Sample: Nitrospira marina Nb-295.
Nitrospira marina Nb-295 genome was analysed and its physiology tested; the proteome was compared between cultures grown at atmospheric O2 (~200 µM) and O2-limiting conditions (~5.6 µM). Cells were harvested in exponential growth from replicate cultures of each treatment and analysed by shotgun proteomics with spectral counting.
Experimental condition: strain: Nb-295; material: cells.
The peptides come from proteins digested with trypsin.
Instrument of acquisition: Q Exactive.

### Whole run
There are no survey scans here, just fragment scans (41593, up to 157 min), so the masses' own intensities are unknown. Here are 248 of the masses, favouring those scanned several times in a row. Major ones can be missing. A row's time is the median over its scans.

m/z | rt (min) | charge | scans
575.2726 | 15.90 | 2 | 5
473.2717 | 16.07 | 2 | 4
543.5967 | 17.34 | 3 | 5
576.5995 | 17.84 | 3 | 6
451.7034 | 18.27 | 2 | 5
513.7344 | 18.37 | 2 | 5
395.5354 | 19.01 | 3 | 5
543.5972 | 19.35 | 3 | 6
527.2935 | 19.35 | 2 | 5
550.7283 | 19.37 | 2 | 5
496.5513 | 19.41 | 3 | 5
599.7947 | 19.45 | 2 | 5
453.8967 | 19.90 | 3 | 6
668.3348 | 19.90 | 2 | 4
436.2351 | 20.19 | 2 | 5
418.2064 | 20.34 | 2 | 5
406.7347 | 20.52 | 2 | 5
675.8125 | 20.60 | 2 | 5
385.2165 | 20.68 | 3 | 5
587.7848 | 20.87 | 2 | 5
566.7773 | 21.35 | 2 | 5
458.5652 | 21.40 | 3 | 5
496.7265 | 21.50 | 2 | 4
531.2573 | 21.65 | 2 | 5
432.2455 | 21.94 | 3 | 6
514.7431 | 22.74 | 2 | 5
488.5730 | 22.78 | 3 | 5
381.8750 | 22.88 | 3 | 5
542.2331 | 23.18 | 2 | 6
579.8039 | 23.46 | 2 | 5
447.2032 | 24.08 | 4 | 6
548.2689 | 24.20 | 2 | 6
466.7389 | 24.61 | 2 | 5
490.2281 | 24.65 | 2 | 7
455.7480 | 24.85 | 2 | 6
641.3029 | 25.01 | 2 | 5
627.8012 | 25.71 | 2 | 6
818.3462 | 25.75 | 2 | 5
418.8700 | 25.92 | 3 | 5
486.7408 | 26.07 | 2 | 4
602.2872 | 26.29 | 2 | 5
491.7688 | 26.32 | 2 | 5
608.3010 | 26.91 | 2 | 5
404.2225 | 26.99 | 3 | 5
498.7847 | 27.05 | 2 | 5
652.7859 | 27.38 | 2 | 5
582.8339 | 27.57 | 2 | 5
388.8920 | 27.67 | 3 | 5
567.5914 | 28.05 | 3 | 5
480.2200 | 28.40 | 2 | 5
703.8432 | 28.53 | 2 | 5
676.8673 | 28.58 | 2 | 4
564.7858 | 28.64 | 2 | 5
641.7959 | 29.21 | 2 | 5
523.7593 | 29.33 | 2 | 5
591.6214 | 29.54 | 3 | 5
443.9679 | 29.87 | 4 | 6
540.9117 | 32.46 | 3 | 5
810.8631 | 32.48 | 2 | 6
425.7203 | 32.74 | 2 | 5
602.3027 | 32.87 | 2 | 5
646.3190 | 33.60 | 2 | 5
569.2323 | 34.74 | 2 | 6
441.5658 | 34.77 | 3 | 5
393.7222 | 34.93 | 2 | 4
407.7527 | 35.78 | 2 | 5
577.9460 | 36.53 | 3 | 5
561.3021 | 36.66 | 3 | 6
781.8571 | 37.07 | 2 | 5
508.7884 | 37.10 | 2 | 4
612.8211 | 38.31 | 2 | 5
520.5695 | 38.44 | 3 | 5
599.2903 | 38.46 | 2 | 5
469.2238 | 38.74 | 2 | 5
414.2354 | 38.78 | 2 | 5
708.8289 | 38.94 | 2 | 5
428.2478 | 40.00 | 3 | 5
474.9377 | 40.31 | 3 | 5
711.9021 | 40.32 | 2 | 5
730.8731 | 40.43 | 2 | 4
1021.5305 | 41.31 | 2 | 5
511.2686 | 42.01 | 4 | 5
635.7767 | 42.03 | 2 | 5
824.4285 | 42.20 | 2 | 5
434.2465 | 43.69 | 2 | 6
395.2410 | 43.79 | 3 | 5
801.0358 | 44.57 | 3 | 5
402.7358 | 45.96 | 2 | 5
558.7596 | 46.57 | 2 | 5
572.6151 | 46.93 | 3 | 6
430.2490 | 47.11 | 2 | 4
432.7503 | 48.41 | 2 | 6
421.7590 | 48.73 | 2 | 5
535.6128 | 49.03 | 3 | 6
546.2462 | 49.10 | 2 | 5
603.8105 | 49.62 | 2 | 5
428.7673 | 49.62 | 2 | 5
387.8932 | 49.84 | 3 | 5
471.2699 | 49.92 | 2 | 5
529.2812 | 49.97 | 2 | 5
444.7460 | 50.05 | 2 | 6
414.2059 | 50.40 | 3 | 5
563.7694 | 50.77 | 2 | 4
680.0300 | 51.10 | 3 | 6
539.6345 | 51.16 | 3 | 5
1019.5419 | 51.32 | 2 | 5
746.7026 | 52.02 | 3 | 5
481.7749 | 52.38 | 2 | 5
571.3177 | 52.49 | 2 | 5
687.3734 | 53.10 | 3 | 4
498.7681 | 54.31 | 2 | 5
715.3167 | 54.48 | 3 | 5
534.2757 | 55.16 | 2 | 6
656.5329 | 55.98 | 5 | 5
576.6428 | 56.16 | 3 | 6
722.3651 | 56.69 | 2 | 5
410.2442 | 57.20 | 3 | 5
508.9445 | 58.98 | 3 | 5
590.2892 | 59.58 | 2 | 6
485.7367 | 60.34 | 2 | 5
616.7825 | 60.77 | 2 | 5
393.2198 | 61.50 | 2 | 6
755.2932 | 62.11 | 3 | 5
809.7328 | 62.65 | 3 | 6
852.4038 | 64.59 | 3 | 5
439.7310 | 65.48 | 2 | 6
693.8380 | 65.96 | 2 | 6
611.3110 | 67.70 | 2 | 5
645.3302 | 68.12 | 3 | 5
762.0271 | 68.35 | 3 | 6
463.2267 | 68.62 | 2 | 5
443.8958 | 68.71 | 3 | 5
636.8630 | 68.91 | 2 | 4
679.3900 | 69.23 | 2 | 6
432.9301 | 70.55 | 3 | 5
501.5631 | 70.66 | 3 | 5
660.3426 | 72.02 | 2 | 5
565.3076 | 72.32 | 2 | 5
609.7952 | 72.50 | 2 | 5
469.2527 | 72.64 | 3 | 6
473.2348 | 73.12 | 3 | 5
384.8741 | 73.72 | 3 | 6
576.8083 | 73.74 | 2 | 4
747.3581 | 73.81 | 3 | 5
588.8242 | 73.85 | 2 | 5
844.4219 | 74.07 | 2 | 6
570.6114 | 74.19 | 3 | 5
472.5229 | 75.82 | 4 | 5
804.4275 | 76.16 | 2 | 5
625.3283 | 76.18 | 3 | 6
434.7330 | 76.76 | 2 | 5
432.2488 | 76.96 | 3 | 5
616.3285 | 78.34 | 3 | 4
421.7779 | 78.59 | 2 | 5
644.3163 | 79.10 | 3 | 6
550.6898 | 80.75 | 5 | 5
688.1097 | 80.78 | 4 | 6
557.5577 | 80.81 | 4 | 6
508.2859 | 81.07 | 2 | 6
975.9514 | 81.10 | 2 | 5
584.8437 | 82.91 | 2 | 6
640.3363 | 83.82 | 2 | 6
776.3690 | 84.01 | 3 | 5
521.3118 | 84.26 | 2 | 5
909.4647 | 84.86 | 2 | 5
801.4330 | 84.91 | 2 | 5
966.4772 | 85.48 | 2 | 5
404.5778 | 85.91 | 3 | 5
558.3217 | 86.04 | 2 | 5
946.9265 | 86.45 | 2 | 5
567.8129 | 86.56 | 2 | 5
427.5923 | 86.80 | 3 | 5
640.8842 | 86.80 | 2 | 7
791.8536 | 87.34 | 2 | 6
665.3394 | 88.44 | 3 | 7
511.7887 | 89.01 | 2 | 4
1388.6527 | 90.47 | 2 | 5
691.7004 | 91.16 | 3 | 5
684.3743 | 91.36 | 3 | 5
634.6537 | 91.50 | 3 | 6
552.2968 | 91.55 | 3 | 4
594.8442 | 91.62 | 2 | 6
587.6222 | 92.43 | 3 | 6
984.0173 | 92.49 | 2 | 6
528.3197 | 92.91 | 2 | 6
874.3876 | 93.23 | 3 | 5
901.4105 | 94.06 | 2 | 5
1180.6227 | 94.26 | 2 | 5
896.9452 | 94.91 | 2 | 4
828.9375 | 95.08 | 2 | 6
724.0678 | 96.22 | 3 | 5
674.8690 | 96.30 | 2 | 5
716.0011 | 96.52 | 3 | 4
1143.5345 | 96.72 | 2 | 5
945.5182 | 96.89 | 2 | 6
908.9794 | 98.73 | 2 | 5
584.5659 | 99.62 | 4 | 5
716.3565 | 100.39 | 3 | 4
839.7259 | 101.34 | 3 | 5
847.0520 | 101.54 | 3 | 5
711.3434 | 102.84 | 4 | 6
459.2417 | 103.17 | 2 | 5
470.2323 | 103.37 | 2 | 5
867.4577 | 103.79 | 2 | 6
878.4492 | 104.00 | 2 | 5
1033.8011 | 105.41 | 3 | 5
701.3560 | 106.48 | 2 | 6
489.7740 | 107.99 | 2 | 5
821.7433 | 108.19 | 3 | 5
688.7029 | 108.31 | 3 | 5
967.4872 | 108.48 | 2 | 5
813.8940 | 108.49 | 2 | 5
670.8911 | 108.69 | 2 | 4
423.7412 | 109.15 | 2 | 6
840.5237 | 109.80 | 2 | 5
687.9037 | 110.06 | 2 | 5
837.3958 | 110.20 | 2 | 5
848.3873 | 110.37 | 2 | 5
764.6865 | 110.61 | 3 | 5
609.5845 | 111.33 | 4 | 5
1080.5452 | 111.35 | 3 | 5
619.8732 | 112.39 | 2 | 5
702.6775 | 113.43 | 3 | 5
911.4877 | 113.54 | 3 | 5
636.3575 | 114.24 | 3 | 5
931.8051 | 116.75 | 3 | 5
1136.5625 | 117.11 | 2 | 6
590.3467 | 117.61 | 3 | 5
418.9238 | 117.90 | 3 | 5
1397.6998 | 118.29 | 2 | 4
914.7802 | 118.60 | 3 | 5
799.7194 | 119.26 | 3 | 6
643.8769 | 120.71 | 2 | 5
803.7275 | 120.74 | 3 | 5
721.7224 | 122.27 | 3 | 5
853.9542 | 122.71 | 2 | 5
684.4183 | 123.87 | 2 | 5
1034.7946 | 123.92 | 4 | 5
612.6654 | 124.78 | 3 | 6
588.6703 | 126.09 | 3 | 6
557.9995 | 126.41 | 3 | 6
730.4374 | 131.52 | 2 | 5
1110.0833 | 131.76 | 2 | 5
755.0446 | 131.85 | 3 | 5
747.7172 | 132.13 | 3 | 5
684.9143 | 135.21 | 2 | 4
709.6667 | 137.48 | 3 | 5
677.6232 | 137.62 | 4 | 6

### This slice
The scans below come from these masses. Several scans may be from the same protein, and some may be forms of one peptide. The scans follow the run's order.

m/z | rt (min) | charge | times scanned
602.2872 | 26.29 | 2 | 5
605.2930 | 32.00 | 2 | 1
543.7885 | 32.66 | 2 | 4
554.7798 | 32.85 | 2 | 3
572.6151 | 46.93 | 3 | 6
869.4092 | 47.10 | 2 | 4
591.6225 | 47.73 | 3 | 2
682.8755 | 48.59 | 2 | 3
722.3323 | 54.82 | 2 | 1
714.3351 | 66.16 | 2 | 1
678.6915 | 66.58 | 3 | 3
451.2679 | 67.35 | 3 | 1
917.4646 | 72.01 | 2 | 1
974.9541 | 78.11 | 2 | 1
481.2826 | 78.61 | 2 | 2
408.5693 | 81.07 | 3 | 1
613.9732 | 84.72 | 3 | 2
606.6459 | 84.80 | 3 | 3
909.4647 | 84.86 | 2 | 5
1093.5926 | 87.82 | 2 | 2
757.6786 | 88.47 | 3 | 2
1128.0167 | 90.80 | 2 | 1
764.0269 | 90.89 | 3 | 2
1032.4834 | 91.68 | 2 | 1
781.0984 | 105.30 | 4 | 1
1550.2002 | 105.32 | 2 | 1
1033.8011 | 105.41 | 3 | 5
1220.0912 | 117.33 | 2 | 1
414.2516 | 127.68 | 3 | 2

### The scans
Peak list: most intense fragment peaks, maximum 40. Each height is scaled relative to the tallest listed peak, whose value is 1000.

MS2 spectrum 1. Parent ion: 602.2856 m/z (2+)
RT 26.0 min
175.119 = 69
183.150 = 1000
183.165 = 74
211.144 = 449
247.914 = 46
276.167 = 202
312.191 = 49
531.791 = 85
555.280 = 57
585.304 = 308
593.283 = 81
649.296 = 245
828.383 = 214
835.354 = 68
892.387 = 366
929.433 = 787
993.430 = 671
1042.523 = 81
Annotated peaks:
- 183.15: a2
- 929.43: y9-CH4SO
- 993.43: y9
- 211.14: b2
- 892.39: y8
- 649.30: y5
- 828.38: y8-CH4SO
- 276.17: y2
- 1042.52: y10-CH4SO
- 593.28: prec-H2O++
- 175.12: y1
- 835.35: y7
- 555.28: b6
- 312.19: b3
Putative peptide: PLTGGEPM(+15.99)ETR (prob. 90%); else PLTGGEP(+15.99)METR (prob. 10%)

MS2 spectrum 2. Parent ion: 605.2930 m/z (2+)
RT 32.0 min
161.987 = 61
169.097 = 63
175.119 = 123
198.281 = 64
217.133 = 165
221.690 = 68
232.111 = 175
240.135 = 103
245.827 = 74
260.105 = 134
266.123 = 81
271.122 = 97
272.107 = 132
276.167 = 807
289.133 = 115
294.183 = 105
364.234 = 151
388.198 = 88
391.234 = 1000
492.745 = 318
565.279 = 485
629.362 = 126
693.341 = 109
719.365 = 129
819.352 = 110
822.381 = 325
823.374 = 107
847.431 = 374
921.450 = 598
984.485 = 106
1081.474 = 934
Annotated peaks:
- 391.23: y3
- 1081.47: y8
- 921.45: y7
- 565.28: y4
- 822.38: y6
- 232.11: int C(+57.02)V-CO
- 260.11: int C(+57.02)V
- 272.11: b2-NH3
- 289.13: b2
- 819.35: b6
- 693.34: y5
- 294.18: y2
- 271.12: b2-H2O
- 388.20: b3
Putative peptide: KC(+57.02)VEQC(+71.04)PFK (prob. 90%)

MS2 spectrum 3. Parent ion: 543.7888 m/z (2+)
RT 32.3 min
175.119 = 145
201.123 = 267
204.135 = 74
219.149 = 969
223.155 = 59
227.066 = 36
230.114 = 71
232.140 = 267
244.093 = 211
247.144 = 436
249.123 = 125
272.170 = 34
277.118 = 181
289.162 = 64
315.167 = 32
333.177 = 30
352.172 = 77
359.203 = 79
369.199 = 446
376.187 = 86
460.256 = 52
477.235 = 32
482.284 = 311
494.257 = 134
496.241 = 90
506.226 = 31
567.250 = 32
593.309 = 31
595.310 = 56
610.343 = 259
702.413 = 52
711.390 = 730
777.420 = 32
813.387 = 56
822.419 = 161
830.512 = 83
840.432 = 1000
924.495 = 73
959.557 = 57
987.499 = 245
Annotated peaks:
- 840.43: y7
- 219.15: a2
- 711.39: y6
- 369.20: y3
- 247.14: b2
- 482.28: y4
- 232.14: y2
- 610.34: y5
- 987.50: y8
- 277.12: int FE
- 822.42: y7-H2O
- 175.12: y1
- 494.26: y8++
- 249.12: int FE-CO
- 376.19: b3
- 352.17: y3-NH3
- 230.11: int TQ
- 477.24: b4
- 506.23: int FETQ
Putative peptide: VFETQIHGR (prob. 99%)

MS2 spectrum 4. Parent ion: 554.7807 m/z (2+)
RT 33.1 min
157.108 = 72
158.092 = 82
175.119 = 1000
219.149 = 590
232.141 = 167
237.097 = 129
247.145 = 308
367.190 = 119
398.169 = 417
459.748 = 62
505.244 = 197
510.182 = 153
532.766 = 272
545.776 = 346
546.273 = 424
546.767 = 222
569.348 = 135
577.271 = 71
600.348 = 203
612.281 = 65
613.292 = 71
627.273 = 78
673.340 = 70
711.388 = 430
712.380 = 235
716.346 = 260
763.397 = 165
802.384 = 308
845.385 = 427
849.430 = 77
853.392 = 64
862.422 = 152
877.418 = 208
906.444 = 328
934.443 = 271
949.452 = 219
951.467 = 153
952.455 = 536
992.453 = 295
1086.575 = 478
Compared with scan 3, the neutral mass is about 21.98 Da heavier. Shared peaks include that scan's b2, y1, y2 and y6. Shifted by that mass, divided by the ion's charge: that scan's b3 to 398.17, y7 to 862.42, y8++ to 505.24.
Annotated peaks:
- 175.12: y1
- 219.15: a2
- 711.39: y6
- 845.39: y7-NH3
- 546.27: prec-NH3++
- 398.17: b3
- 545.78: prec-H2O++
- 906.44: a8
- 247.15: b2
- 992.45: y8-NH3
- 934.44: b8
- 877.42: b7
- 505.24: y8++
- 232.14: y2
- 862.42: y7
- 158.09: y1-NH3
- 627.27: b5
- 157.11: y1-H2O
Putative peptide: VFETQIHGR with a sodium ion in place of a proton (+21.982 Da); the site is not settled (prob. 90%)

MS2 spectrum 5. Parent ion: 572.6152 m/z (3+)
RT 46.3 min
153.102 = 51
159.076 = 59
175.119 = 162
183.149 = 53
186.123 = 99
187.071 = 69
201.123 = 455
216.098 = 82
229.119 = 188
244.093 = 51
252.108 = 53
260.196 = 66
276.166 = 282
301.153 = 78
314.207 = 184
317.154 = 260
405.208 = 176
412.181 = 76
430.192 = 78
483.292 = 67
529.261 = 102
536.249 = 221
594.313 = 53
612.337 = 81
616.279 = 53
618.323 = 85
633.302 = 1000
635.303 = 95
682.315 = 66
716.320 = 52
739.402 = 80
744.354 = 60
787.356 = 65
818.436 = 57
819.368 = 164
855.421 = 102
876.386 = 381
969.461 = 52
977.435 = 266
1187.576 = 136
Annotated peaks:
- 633.30: y5
- 201.12: a2
- 876.39: y8
- 276.17: y2
- 977.44: y9
- 317.15: y5++
- 536.25: y4
- 229.12: b2
- 405.21: y3
- 819.37: y7
- 175.12: y1
- 1187.58: y11
- 529.26: b5
- 186.12: int GK
- 216.10: int TGG
- 739.40: b7
- 430.19: int EGKD
- 301.15: int GKD
- 187.07: int EG
- 744.35: y14++
- 159.08: int TG
- 616.28: y5-NH3
- 244.09: int GGE
Putative peptide: VEGKDPLTGGEPMETR (prob. 99%)

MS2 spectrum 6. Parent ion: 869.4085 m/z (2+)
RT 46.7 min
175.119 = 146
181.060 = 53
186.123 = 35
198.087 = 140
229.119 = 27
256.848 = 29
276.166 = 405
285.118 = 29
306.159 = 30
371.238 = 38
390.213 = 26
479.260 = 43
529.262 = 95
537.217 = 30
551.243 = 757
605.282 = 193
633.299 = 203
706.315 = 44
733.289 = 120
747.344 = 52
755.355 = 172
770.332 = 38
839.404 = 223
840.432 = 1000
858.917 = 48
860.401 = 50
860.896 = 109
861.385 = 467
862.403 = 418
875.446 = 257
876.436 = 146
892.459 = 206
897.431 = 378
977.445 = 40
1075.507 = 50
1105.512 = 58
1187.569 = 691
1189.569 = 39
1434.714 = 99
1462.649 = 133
Annotated peaks:
- 551.24: b5
- 1187.57: y11
- 276.17: y2
- 633.30: y5
- 755.36: y14++
- 175.12: y1
- 1462.65: b14
- 860.90: prec-NH3++
- 1105.51: b11
- 860.40: prec-H2O++
- 229.12: b2
Putative peptide: VEGKDPLTGGEPMETR with a sodium ion in place of a proton (+21.982 Da); the site is not settled (prob. 40%); else anything else (prob. 60%)

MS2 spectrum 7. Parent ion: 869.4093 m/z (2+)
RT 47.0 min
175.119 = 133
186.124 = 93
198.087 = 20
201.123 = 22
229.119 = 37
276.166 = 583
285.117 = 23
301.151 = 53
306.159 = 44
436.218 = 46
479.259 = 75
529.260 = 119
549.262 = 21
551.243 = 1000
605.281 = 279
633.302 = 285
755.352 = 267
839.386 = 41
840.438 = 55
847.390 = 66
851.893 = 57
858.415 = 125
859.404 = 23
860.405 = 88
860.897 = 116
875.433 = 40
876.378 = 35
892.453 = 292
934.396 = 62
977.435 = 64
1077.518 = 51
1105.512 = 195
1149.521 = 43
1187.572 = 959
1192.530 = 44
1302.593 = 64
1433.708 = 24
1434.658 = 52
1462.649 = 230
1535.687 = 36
Annotated peaks: no assignments
Putative peptide: no reliable match

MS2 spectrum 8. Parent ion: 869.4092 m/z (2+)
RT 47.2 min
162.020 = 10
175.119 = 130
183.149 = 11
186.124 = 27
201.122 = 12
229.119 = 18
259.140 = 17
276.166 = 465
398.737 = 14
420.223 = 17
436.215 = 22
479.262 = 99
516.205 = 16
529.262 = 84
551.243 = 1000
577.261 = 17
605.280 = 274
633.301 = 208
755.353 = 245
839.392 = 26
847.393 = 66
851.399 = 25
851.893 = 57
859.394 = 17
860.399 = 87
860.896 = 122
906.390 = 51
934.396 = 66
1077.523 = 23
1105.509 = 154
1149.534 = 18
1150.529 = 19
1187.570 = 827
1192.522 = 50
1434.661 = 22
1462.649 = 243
Annotated peaks: no assignments
Putative peptide: no peptide assigned

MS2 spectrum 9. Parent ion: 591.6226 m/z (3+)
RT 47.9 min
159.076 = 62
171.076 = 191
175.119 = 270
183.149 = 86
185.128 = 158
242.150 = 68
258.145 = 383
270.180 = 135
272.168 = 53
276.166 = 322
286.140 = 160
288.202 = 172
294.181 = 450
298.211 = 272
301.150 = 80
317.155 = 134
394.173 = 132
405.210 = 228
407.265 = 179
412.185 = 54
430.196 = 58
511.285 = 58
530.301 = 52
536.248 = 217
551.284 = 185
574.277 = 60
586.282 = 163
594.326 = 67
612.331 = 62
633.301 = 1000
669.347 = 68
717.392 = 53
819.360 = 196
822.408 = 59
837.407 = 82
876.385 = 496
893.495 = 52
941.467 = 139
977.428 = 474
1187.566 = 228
Against scan 5, the neutral mass is about 57.02 Da heavier. Recurring here: that scan's y3, y4, y5, y5++, y7, y8, y9 and y11. Shifted by that mass: that scan's b2 to 286.14, b5 to 586.28.
Annotated peaks:
- 633.30: y5
- 876.39: y8
- 977.43: y9
- 258.15: a2
- 276.17: y2
- 175.12: y1
- 405.21: y3
- 1187.57: y11
- 536.25: y4
- 819.36: y7
- 586.28: b5
- 286.14: b2
- 317.16: y5++
- 301.15: int GKD
- 159.08: int TG
Putative peptide: VE(+57.02)GKDPLTGGEPMETR (prob. 55%); else VEGK(+57.02)DPLTGGEPMETR (prob. 10%); else anything else (prob. 35%)

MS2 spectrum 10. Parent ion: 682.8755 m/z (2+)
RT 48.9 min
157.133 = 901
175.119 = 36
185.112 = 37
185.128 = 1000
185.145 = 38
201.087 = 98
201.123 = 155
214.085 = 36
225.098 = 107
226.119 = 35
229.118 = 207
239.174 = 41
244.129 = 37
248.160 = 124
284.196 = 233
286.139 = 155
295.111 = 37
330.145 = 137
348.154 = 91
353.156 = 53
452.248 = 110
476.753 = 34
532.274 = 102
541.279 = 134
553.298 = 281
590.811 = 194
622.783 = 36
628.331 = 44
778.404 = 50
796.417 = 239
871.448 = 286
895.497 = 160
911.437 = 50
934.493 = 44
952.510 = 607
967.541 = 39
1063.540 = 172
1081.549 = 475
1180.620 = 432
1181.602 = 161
Annotated peaks:
- 185.13: b2
- 157.13: a2
- 952.51: y9
- 1081.55: y10
- 1180.62: y11
- 553.30: y5
- 796.42: y7
- 284.20: b3
- 229.12: int VE
- 590.81: y11++
- 1063.54: y10-H2O
- 895.50: y8
- 201.12: int VE-CO
- 286.14: int VEG
- 541.28: y10++
- 248.16: y2
- 452.25: y4
- 532.27: y10-H2O++
- 778.40: y7-H2O
- 934.49: y9-H2O
- 244.13: int DK
- 476.75: y9++
Putative peptide: AIVEGVDKTGFTK (prob. 99%)

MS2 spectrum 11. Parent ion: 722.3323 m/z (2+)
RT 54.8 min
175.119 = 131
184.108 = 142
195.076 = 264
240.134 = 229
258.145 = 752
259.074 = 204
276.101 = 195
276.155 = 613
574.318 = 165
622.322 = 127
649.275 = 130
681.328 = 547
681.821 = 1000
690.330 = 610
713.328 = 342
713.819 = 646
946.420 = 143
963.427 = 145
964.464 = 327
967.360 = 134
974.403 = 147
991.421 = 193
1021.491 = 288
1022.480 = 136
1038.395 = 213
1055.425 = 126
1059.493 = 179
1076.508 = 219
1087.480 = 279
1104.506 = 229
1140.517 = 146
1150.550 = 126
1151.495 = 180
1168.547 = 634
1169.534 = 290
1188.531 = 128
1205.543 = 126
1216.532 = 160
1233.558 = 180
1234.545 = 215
Annotated peaks:
- 258.15: y2-H2O
- 713.82: prec-NH3++
- 1168.55: y11
- 276.16: y2
- 690.33: prec-CH4SO++
- 713.33: prec-H2O++
- 964.46: y9
- 1021.49: y10
- 1104.51: b11-CH4SO
- 1038.40: b10-NH3
- 259.07: b2-NH3
- 276.10: b2
- 991.42: b10-CH4SO
- 574.32: y5
- 967.36: b9-NH3
- 1150.55: y11-H2O
- 1055.43: b10
Putative peptide: QM(+15.99)FGPGVDNAIEK with a sodium ion in place of a proton (+21.982 Da) (unlocalised) (prob. 90%)

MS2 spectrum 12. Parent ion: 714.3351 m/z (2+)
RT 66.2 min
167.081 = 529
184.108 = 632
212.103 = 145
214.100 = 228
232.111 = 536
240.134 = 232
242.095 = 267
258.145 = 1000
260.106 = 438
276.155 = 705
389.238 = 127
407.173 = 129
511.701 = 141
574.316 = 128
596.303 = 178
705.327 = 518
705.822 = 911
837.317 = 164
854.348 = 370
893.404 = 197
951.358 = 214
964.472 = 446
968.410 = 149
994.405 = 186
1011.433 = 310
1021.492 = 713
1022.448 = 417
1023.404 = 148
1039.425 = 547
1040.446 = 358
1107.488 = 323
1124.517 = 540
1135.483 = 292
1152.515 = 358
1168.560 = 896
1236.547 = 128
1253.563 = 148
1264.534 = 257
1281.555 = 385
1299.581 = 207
Compared with scan 11, this peptide measures about 15.99 Da lighter. The peaks in common include scan 11's y2, y5, y9, y10 and y11. Moved by the same mass: that scan's b2 to 260.11, b10 to 1039.43.
Annotated peaks:
- 258.15: y2-H2O
- 705.82: prec-NH3++
- 1168.56: y11
- 1021.49: y10
- 276.16: y2
- 1039.43: b10
- 1124.52: a11
- 232.11: a2
- 705.33: prec-H2O++
- 964.47: y9
- 260.11: b2
- 1281.56: b12
- 854.35: b8
- 1152.52: b11
- 1011.43: a10
- 1135.48: b11-NH3
- 242.10: b2-H2O
- 1264.53: b12-NH3
- 951.36: b9-NH3
- 837.32: b8-NH3
- 1253.56: a12
- 212.10: int GPG
- 407.17: b3
- 574.32: y5
- 389.24: y3
Putative peptide: QMFGPGVDNAIEK plus a sodium ion in place of a proton (+21.982 Da), site not determined (prob. 90%)

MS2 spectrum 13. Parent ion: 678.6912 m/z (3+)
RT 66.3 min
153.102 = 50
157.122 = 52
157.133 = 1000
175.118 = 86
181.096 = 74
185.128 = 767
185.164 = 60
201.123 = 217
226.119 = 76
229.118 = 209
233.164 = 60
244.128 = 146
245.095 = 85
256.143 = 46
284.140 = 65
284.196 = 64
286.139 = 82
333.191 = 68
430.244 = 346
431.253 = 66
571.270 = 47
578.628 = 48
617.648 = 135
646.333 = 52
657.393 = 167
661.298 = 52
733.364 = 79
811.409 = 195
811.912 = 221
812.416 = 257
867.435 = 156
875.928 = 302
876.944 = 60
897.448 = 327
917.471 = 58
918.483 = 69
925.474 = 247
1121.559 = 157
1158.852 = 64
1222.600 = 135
Against scan 10, this peptide measures about 669.32 Da heavier. Shared peaks include that scan's b2 and b3. Moved by the same mass, divided by the ion's charge: scan 10's y2 to 917.47 (y7 here), y4 to 1121.56 (y9 here), y5 to 1222.60 (y10 here), y9++ to 811.41 (y14++ here), y10++ to 875.93 (y15++ here).
Annotated peaks:
- 157.13: a2
- 185.13: b2
- 430.24: y3
- 875.93: y15++
- 812.42: y14++ 2nd isotope
- 925.47: y16++
- 811.91: y14++ isotope
- 201.12: int VE-CO
- 229.12: int VE
- 811.41: y14++
- 1121.56: y9
- 244.13: int DK
- 1222.60: y10
- 286.14: int VEG
- 733.36: y12++
- 333.19: y2
- 284.14: int PW
- 284.20: b3
- 917.47: y7
- 256.14: int PW-CO
Putative peptide: AIVEGVDKTGFTKEEPWK (prob. 99%)

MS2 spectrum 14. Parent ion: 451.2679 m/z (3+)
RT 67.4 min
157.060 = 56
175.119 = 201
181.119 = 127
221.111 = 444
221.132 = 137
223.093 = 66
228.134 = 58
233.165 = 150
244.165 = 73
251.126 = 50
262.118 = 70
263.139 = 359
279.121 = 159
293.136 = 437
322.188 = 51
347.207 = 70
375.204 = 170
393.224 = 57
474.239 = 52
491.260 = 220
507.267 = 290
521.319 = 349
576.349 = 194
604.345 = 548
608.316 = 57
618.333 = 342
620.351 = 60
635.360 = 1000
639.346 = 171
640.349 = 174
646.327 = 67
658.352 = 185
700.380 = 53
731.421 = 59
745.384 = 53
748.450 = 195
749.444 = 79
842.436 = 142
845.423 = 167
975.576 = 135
Annotated peaks:
- 635.36: y5
- 604.35: b6
- 521.32: y4
- 618.33: y5-NH3
- 491.26: b5
- 748.45: y6
- 576.35: a6
- 375.20: int FGGI
- 975.58: y9
- 262.12: int FGG
- 731.42: y6-NH3
- 228.13: int GGI
- 474.24: b5-NH3
Putative peptide: KTFGGIINGFR(+14.02)K (prob. 35%); else anything else (prob. 65%)

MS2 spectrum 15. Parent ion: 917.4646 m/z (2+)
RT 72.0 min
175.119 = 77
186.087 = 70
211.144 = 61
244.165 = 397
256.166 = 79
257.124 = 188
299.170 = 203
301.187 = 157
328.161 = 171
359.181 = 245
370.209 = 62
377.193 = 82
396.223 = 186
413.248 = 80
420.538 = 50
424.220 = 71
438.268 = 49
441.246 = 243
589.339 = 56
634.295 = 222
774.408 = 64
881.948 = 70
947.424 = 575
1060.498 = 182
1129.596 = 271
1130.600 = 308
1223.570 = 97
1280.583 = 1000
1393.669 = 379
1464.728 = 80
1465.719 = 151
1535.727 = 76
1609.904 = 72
Annotated peaks:
- 1280.58: y10
- 947.42: y7
- 1393.67: y11
- 359.18: y2-H2O
- 441.25: b5
- 634.30: y4
- 299.17: b3
- 257.12: int GQA
- 1060.50: y8
- 328.16: int GQAA
- 1223.57: y9
- 377.19: y2
- 1464.73: y12
- 413.25: a5
- 256.17: int AAI
- 175.12: y1
- 1535.73: y13
- 424.22: b5-NH3
- 186.09: int GQ
- 774.41: b8
- 370.21: b4
- 211.14: int IP
Putative peptide: IGQAAIGYIPTDQEW(+15.99)R (prob. 90%)

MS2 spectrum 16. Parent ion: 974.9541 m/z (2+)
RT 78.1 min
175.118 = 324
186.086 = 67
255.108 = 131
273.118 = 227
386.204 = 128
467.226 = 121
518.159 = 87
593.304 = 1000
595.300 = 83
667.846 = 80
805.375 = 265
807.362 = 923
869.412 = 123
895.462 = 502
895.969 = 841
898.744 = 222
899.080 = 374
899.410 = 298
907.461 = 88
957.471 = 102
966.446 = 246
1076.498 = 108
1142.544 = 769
Annotated peaks: no assignments
Putative peptide: not identified

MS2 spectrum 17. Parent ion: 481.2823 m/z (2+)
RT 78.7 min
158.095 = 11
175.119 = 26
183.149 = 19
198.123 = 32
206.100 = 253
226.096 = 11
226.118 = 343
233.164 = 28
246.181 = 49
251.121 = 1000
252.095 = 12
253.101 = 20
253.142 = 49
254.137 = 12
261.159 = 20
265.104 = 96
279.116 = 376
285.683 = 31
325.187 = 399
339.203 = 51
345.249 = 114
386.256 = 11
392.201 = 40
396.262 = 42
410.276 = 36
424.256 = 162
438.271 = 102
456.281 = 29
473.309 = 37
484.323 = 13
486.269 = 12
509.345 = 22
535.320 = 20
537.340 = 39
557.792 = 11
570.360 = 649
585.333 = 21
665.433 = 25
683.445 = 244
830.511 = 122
Annotated peaks:
- 251.12: a2
- 570.36: y5
- 325.19: int PQV
- 279.12: b2
- 226.12: int PQ
- 683.45: y6
- 424.26: int PQVV
- 830.51: y7
- 345.25: y3
- 438.27: int LPQV
- 339.20: int LPQ
- 246.18: y2
- 392.20: b3
- 473.31: y4
- 198.12: int PQ-CO
- 285.68: y5++
- 456.28: y4-NH3
- 233.16: int FL-CO
- 261.16: int FL
- 486.27: int FLPQ
Putative peptide: MFLPQVVK (prob. 99%)

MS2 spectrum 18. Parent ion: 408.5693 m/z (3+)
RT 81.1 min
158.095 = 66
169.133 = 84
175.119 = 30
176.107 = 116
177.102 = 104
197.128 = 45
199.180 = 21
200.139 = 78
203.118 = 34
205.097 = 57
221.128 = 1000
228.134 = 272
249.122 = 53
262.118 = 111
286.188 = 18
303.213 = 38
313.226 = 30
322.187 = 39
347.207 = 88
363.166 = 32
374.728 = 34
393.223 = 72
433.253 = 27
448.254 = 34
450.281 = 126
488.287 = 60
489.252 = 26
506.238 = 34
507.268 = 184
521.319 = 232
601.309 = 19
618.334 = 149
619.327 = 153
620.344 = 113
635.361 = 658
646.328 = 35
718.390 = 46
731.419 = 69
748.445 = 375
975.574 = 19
Annotated peaks: no assignments
Putative peptide: unidentified

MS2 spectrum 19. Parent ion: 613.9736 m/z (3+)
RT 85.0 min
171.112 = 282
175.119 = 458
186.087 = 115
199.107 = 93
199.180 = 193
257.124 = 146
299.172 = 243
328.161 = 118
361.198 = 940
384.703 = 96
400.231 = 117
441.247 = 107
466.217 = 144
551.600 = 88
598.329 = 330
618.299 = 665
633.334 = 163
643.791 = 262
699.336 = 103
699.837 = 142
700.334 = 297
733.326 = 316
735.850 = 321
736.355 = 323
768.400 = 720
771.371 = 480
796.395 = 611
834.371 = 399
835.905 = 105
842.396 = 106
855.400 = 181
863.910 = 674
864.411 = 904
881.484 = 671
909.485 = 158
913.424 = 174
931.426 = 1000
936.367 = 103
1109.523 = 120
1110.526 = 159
Annotated peaks: no assignments
Putative peptide: no reliable match

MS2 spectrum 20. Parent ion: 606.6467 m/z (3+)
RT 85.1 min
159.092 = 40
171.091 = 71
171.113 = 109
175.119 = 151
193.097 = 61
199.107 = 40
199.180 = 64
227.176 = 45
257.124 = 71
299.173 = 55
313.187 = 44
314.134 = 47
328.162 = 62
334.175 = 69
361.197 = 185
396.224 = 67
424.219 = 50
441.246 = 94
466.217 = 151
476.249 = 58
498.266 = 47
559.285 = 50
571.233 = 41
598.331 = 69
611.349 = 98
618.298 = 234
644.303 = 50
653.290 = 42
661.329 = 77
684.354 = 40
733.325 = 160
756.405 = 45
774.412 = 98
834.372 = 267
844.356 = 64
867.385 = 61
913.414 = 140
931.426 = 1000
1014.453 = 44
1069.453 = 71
Relative to scan 15, this peptide measures about 16.00 Da lighter. The peaks in common include that scan's b3, b5, b8 and y1. Moved by the same mass: scan 15's y2 to 361.20, y4 to 618.30, y7 to 931.43.
Annotated peaks:
- 931.43: y7
- 834.37: y6
- 618.30: y4
- 361.20: y2
- 733.33: y5
- 466.22: y7++
- 175.12: y1
- 913.41: y7-H2O
- 171.11: b2
- 611.35: b7
- 774.41: b8
- 441.25: b5
- 257.12: int GQA
- 334.18: int IGY
- 328.16: int GQAA
- 299.17: b3
- 424.22: b5-NH3
- 314.13: int PTD
- 756.41: b8-H2O
- 313.19: int AAIG
- 571.23: int PTDQE
- 199.11: int PT
- 159.09: imm. W
Putative peptide: IGQAAIGYIPTDQEWR (prob. 99%)

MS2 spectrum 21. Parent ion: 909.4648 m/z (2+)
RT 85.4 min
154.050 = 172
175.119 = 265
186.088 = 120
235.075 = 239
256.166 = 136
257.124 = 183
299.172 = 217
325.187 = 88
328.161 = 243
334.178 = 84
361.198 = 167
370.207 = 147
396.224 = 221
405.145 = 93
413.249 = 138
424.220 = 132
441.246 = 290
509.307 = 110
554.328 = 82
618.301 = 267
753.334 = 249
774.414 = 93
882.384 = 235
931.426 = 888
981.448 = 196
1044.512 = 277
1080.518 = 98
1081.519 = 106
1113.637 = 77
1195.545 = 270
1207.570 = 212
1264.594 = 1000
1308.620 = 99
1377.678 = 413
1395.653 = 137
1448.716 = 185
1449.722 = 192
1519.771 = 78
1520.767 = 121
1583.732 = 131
The same neutral mass as scan 20, at another charge and at about the same time. Shared peaks include scan 20's b3, b5, b8, y1, y2, y4 and y7.
Annotated peaks:
- 1264.59: y10
- 931.43: y7
- 1377.68: y11
- 441.25: b5
- 1044.51: y8
- 618.30: y4
- 175.12: y1
- 328.16: int GQAA
- 299.17: b3
- 1207.57: y9
- 1449.72: y12 isotope
- 1448.72: y12
- 257.12: int GQA
- 361.20: y2
- 370.21: b4
- 413.25: a5
- 256.17: int AAI
- 424.22: b5-NH3
- 186.09: int GQ
- 774.41: b8
- 334.18: int IGY
- 554.33: b6
Putative peptide: IGQAAIGYIPTDQEWR (prob. 99%)

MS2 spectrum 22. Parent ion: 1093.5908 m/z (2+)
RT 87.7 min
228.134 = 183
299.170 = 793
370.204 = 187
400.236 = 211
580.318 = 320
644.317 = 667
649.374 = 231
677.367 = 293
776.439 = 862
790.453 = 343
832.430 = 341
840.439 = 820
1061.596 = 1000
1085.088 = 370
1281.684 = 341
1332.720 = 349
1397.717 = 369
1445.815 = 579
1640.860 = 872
Annotated peaks:
- 1061.60: y11
- 299.17: b3
- 370.20: b4
- 228.13: b2
Putative peptide: VQAAQPGRRC(+57.02)FVAGAIGPTTK as its M+1 isotope (prob. 60%); else anything else (prob. 40%)

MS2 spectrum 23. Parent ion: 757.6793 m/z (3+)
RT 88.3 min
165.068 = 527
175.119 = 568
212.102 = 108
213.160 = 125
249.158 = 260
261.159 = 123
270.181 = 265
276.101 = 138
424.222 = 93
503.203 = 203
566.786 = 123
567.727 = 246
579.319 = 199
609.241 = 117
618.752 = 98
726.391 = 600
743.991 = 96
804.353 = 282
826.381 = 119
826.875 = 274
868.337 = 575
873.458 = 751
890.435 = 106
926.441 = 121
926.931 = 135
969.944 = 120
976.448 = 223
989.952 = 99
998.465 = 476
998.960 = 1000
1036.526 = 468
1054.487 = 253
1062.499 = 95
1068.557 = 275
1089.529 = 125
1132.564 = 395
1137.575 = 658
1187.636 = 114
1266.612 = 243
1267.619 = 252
Annotated peaks:
- 998.96: y16++ isotope
- 873.46: y6
- 1137.58: y8
- 726.39: y5
- 868.34: b8
- 175.12: y1
- 998.47: y16++
- 1036.53: y7
- 804.35: b8-CH4SO
- 1267.62: y9 isotope
- 567.73: b10++
- 1266.61: y9
- 503.20: b9++
- 579.32: y4
- 276.10: b2
- 926.44: y14++
- 969.94: y15++
- 826.38: y12++
- 609.24: b11-H2O++
- 212.10: b2-CH4SO
- 989.95: y16-NH3++
- 1062.50: y17++
- 424.22: int FYL
Putative peptide: M(+15.99)QGSSLPEHETYFFYLQR + a sodium ion in place of a proton (+21.982 Da) (site open) (prob. 90%)

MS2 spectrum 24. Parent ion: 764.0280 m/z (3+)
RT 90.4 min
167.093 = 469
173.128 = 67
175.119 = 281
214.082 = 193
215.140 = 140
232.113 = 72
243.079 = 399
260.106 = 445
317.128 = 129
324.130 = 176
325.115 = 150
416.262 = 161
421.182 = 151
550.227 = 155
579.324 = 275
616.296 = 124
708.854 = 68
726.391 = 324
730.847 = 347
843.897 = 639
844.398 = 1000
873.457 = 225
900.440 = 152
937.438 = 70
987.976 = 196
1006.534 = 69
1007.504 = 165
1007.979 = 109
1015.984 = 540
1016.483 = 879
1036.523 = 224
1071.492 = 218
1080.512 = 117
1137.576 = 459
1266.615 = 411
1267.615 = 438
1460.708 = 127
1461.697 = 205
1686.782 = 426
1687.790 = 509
Against scan 23, the neutral mass is about 19.05 Da heavier. Recurring here: scan 23's y1, y4, y5, y6, y7, y8 and y9.
Annotated peaks:
- 844.40: y12++ isotope
- 1016.48: y16++ isotope
- 843.90: y12++
- 1015.98: y16++
- 1687.79: y12 isotope
- 1137.58: y8
- 260.11: b2
- 1267.62: y9 isotope
- 1686.78: y12
- 1266.62: y9
- 243.08: b2-NH3
- 730.85: y10++
- 726.39: y5
- 175.12: y1
- 579.32: y4
- 873.46: y6
- 1036.52: y7
- 1071.49: y17-NH3++
- 324.13: int EH(+57.02)
- 416.26: y3
- 550.23: int PEH(+57.02)E
- 900.44: y13++
- 421.18: int PEH(+57.02)
- 317.13: b3
- 1460.71: y10
- 232.11: a2
Putative peptide: MQGSSLPEH(+57.02)ETYFFYLQR (prob. 90%)

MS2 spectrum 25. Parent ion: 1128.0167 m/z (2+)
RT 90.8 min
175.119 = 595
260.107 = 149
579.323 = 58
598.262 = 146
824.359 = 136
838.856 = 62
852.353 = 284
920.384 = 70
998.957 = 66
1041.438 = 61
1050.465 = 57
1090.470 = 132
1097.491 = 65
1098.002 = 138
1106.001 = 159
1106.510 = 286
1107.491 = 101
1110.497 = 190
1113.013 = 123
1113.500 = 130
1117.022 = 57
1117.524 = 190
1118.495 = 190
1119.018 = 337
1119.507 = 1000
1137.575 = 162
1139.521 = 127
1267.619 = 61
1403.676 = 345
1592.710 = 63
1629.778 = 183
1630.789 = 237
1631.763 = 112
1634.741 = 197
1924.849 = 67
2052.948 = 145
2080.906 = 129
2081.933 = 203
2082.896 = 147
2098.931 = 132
Annotated peaks:
- 1119.51: prec-NH3++
- 175.12: y1
- 1403.68: y10
- 1119.02: prec-H2O++
- 852.35: b8
- 1634.74: y12-NH3
- 1137.58: y8
- 260.11: b2
- 824.36: a8
- 2080.91: b17
- 920.38: b15++
- 838.86: b14++
- 579.32: y4
Putative peptide: MQGSSLPEHETYFFYLQR with a sodium ion in place of a proton (+21.982 Da); the site is not settled (prob. 40%); else anything else (prob. 60%)

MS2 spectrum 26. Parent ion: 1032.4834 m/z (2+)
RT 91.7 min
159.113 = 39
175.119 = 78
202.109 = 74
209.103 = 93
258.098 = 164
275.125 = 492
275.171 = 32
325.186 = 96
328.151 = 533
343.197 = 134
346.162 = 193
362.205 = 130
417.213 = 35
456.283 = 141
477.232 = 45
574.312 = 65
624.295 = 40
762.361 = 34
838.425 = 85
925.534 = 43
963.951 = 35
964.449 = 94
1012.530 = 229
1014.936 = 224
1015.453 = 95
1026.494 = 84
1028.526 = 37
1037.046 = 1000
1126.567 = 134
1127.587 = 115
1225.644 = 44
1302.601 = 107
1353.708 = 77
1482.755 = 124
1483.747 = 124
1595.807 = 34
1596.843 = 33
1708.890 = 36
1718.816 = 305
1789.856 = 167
Annotated peaks:
- 328.15: b3-H2O
- 275.13: b2
- 1718.82: y16
- 346.16: b3
- 1789.86: y17
- 362.21: y4
- 1302.60: y12
- 209.10: int HA
- 838.43: y8
- 1026.49: y10
- 477.23: y5
- 624.30: y6
- 963.95: y18++
- 417.21: int PYGV
- 762.36: b7
- 275.17: y3
Putative peptide: HHAPYGVFEGMTIFDSGAK (prob. 99%)

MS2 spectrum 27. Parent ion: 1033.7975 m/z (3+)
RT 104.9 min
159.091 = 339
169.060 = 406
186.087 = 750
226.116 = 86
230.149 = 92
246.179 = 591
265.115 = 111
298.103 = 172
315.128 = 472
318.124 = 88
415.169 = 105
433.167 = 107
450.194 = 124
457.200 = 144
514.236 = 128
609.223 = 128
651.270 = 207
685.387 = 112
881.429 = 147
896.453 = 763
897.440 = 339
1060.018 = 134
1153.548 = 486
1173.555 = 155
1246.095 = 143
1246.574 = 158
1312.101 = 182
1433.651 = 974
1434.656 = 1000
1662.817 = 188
Annotated peaks:
- 1434.66: y12 isotope
- 1433.65: y12
- 896.45: y7
- 186.09: b2
- 246.18: y2
- 315.13: b3
- 169.06: b2-NH3
- 159.09: imm. W
- 1662.82: y14
- 298.10: b3-NH3
- 1173.56: y10
- 457.20: int NNVE
- 1246.10: y20++
- 1060.02: y18++
- 514.24: int WNNV
- 609.22: b5
- 415.17: int WNN
- 230.15: int TK
- 318.12: int MW
- 226.12: int PQ
Putative peptide: GQEYMWWNNVETKPYGGYPQFYDVK (prob. 90%)

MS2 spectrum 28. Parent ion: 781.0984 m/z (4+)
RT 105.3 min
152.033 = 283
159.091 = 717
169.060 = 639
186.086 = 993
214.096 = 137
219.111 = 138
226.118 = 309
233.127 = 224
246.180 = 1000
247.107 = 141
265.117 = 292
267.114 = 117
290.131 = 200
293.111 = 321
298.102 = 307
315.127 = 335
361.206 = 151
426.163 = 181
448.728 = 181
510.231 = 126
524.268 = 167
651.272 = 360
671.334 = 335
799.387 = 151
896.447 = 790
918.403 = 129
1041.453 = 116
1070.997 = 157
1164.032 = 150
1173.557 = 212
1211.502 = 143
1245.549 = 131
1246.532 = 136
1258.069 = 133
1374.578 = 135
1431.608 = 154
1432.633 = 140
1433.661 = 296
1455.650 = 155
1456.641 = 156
Relative to scan 27, the neutral mass is about 21.99 Da heavier. The peaks in common include scan 27's b2, b3, y2, y7, y10 and y12. Shifted by that mass, divided by the ion's charge: scan 27's y18++ to 1071.00.
Annotated peaks:
- 246.18: y2
- 186.09: b2
- 896.45: y7
- 159.09: imm. W
- 169.06: b2-NH3
- 651.27: int PQFYD
- 671.33: y5
- 315.13: b3
- 293.11: int EY
- 226.12: int PQ
- 298.10: b3-NH3
- 1433.66: y12
- 265.12: int EY-CO
- 1173.56: y10
- 426.16: int FYD
- 448.73: y7++
- 524.27: y4
- 1071.00: y18++
- 361.21: y3
- 799.39: y6
- 1164.03: y19++
Putative peptide: GQEYMWWNNVETKPYGGYPQFYDVK with a sodium ion in place of a proton (+21.982 Da) (unlocalised) (prob. 90%)

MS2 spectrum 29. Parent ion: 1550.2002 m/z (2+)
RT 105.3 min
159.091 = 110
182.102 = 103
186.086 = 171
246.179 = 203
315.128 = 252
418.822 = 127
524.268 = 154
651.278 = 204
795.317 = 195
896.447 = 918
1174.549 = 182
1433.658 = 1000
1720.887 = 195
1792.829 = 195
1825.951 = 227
The same neutral mass as scan 27, in a different charge state and at about the same time. The peaks in common include that scan's b2, b3, y2, y7 and y12.
Annotated peaks:
- 1433.66: y12
- 896.45: y7
- 315.13: b3
- 246.18: y2
- 186.09: b2
- 524.27: y4
- 159.09: imm. W
Putative peptide: GQEYMWWNNVETKPYGGYPQFYDVK (prob. 90%)

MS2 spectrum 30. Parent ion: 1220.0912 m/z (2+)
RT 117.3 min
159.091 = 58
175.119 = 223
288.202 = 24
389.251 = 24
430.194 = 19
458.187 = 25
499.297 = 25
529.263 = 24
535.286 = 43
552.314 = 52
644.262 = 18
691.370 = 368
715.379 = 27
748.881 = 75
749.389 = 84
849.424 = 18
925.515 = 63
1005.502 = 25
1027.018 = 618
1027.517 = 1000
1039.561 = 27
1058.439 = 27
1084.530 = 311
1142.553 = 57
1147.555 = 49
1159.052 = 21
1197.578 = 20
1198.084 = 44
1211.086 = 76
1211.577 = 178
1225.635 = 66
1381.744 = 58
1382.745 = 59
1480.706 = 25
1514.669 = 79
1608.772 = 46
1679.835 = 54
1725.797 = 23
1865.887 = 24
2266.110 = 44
Annotated peaks:
- 1027.52: y16++ isotope
- 1027.02: y16++
- 691.37: y10++
- 1084.53: y17++
- 175.12: y1
- 1211.58: prec-NH3++
- 749.39: y11++ isotope
- 1514.67: b13
- 1211.09: prec-H2O++
- 748.88: y11++
- 1225.64: y9
- 925.52: y7
- 1382.75: y10 isotope
- 1381.74: y10
- 159.09: imm. W
- 1679.84: y13-NH3
- 552.31: y4
- 1608.77: y12-NH3
- 535.29: y4-NH3
- 1039.56: y8
- 1058.44: b10
- 715.38: y5
- 389.25: y3
- 1865.89: y14-NH3
- 288.20: y2
Putative peptide: VGDDGLWAEDRWNPLYYTIR (prob. 99%)

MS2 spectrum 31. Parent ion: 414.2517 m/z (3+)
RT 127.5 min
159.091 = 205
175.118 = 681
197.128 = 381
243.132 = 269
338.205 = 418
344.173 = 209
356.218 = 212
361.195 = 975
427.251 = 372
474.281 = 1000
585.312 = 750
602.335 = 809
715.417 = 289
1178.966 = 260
Annotated peaks:
- 474.28: y3
- 361.20: y2
- 602.34: y4
- 585.31: y4-NH3
- 175.12: y1
- 338.21: b3-H2O
- 427.25: b4
- 715.42: y5
- 243.13: b2
- 356.22: b3
- 344.17: y2-NH3
- 159.09: imm. W
Putative peptide: ELLAVLQLWR (prob. 99%)

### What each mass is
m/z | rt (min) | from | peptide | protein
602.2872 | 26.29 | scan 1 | PLTGGEPM(+15.99)ETR (site uncertain) | nxrB
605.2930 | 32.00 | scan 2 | KC(+57.02)VEQC(+71.04)PFK | a variant or close relative of nxrB
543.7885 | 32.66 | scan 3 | VFETQIHGR | nxrB
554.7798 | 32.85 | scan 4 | VFETQIHGR, carrying a sodium ion in place of a proton (+21.982 Da) at an undetermined site | nxrB
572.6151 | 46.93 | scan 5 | VEGKDPLTGGEPMETR | nxrB
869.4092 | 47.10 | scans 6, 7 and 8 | VEGKDPLTGGEPMETR, carrying a sodium ion in place of a proton (+21.982 Da) at an undetermined site (only a guess) | nxrB, if the peptide is right
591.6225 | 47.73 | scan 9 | VE(+57.02)GKDPLTGGEPMETR (uncertain) | nxrB, if the peptide is right
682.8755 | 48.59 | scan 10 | AIVEGVDKTGFTK | nxrB
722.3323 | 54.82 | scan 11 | QM(+15.99)FGPGVDNAIEK plus a sodium ion in place of a proton (+21.982 Da), site not determined | nxrB
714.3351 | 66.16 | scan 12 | QMFGPGVDNAIEK + a sodium ion in place of a proton (+21.982 Da) (site open) | nxrB
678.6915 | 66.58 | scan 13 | AIVEGVDKTGFTKEEPWK | nxrB
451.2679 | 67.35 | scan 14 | KTFGGIINGFR(+14.02)K (only a guess) | aclB, if the peptide is right
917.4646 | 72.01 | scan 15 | IGQAAIGYIPTDQEW(+15.99)R | nxrB
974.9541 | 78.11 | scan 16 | unknown | -
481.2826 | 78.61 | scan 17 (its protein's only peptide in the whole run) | MFLPQVVK | metH (rests on one peptide)
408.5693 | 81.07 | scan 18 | unknown | -
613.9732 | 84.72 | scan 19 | unknown | -
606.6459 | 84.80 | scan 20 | IGQAAIGYIPTDQEWR | nxrB
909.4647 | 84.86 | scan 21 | IGQAAIGYIPTDQEWR | nxrB
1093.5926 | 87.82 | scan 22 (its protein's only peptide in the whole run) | VQAAQPGRRC(+57.02)FVAGAIGPTTK as its M+1 isotope (uncertain) | metH, if the peptide is right (rests on one peptide)
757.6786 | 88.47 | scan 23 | M(+15.99)QGSSLPEHETYFFYLQR and a sodium ion in place of a proton (+21.982 Da), position not fixed by the fragments | nxrB
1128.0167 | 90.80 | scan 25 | MQGSSLPEHETYFFYLQR plus a sodium ion in place of a proton (+21.982 Da), site not determined (only a guess) | nxrB, if the peptide is right
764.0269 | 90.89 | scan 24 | MQGSSLPEH(+57.02)ETYFFYLQR | nxrB
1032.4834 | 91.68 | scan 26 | HHAPYGVFEGMTIFDSGAK | a variant or close relative of nxrB
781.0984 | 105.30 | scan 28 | GQEYMWWNNVETKPYGGYPQFYDVK, carrying a sodium ion in place of a proton (+21.982 Da) at an undetermined site | nxrB
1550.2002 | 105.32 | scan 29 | GQEYMWWNNVETKPYGGYPQFYDVK | nxrB
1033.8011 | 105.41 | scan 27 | GQEYMWWNNVETKPYGGYPQFYDVK | nxrB
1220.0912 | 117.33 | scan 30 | VGDDGLWAEDRWNPLYYTIR | a variant or close relative of nxrB
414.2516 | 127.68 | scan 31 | ELLAVLQLWR | nxrB

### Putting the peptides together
- Scans 1, 2, 3, 4, 5, 10, 11, 12, 13, 15, 20, 21, 23, 24, 26, 27, 28, 29, 30 and 31: 13 peptides of Nitrite oxidoreductase beta subunit (nxrB, U6BKS5, Nitrospira marina) or of its close relatives. Scans 6, 9 and 25 may belong here too.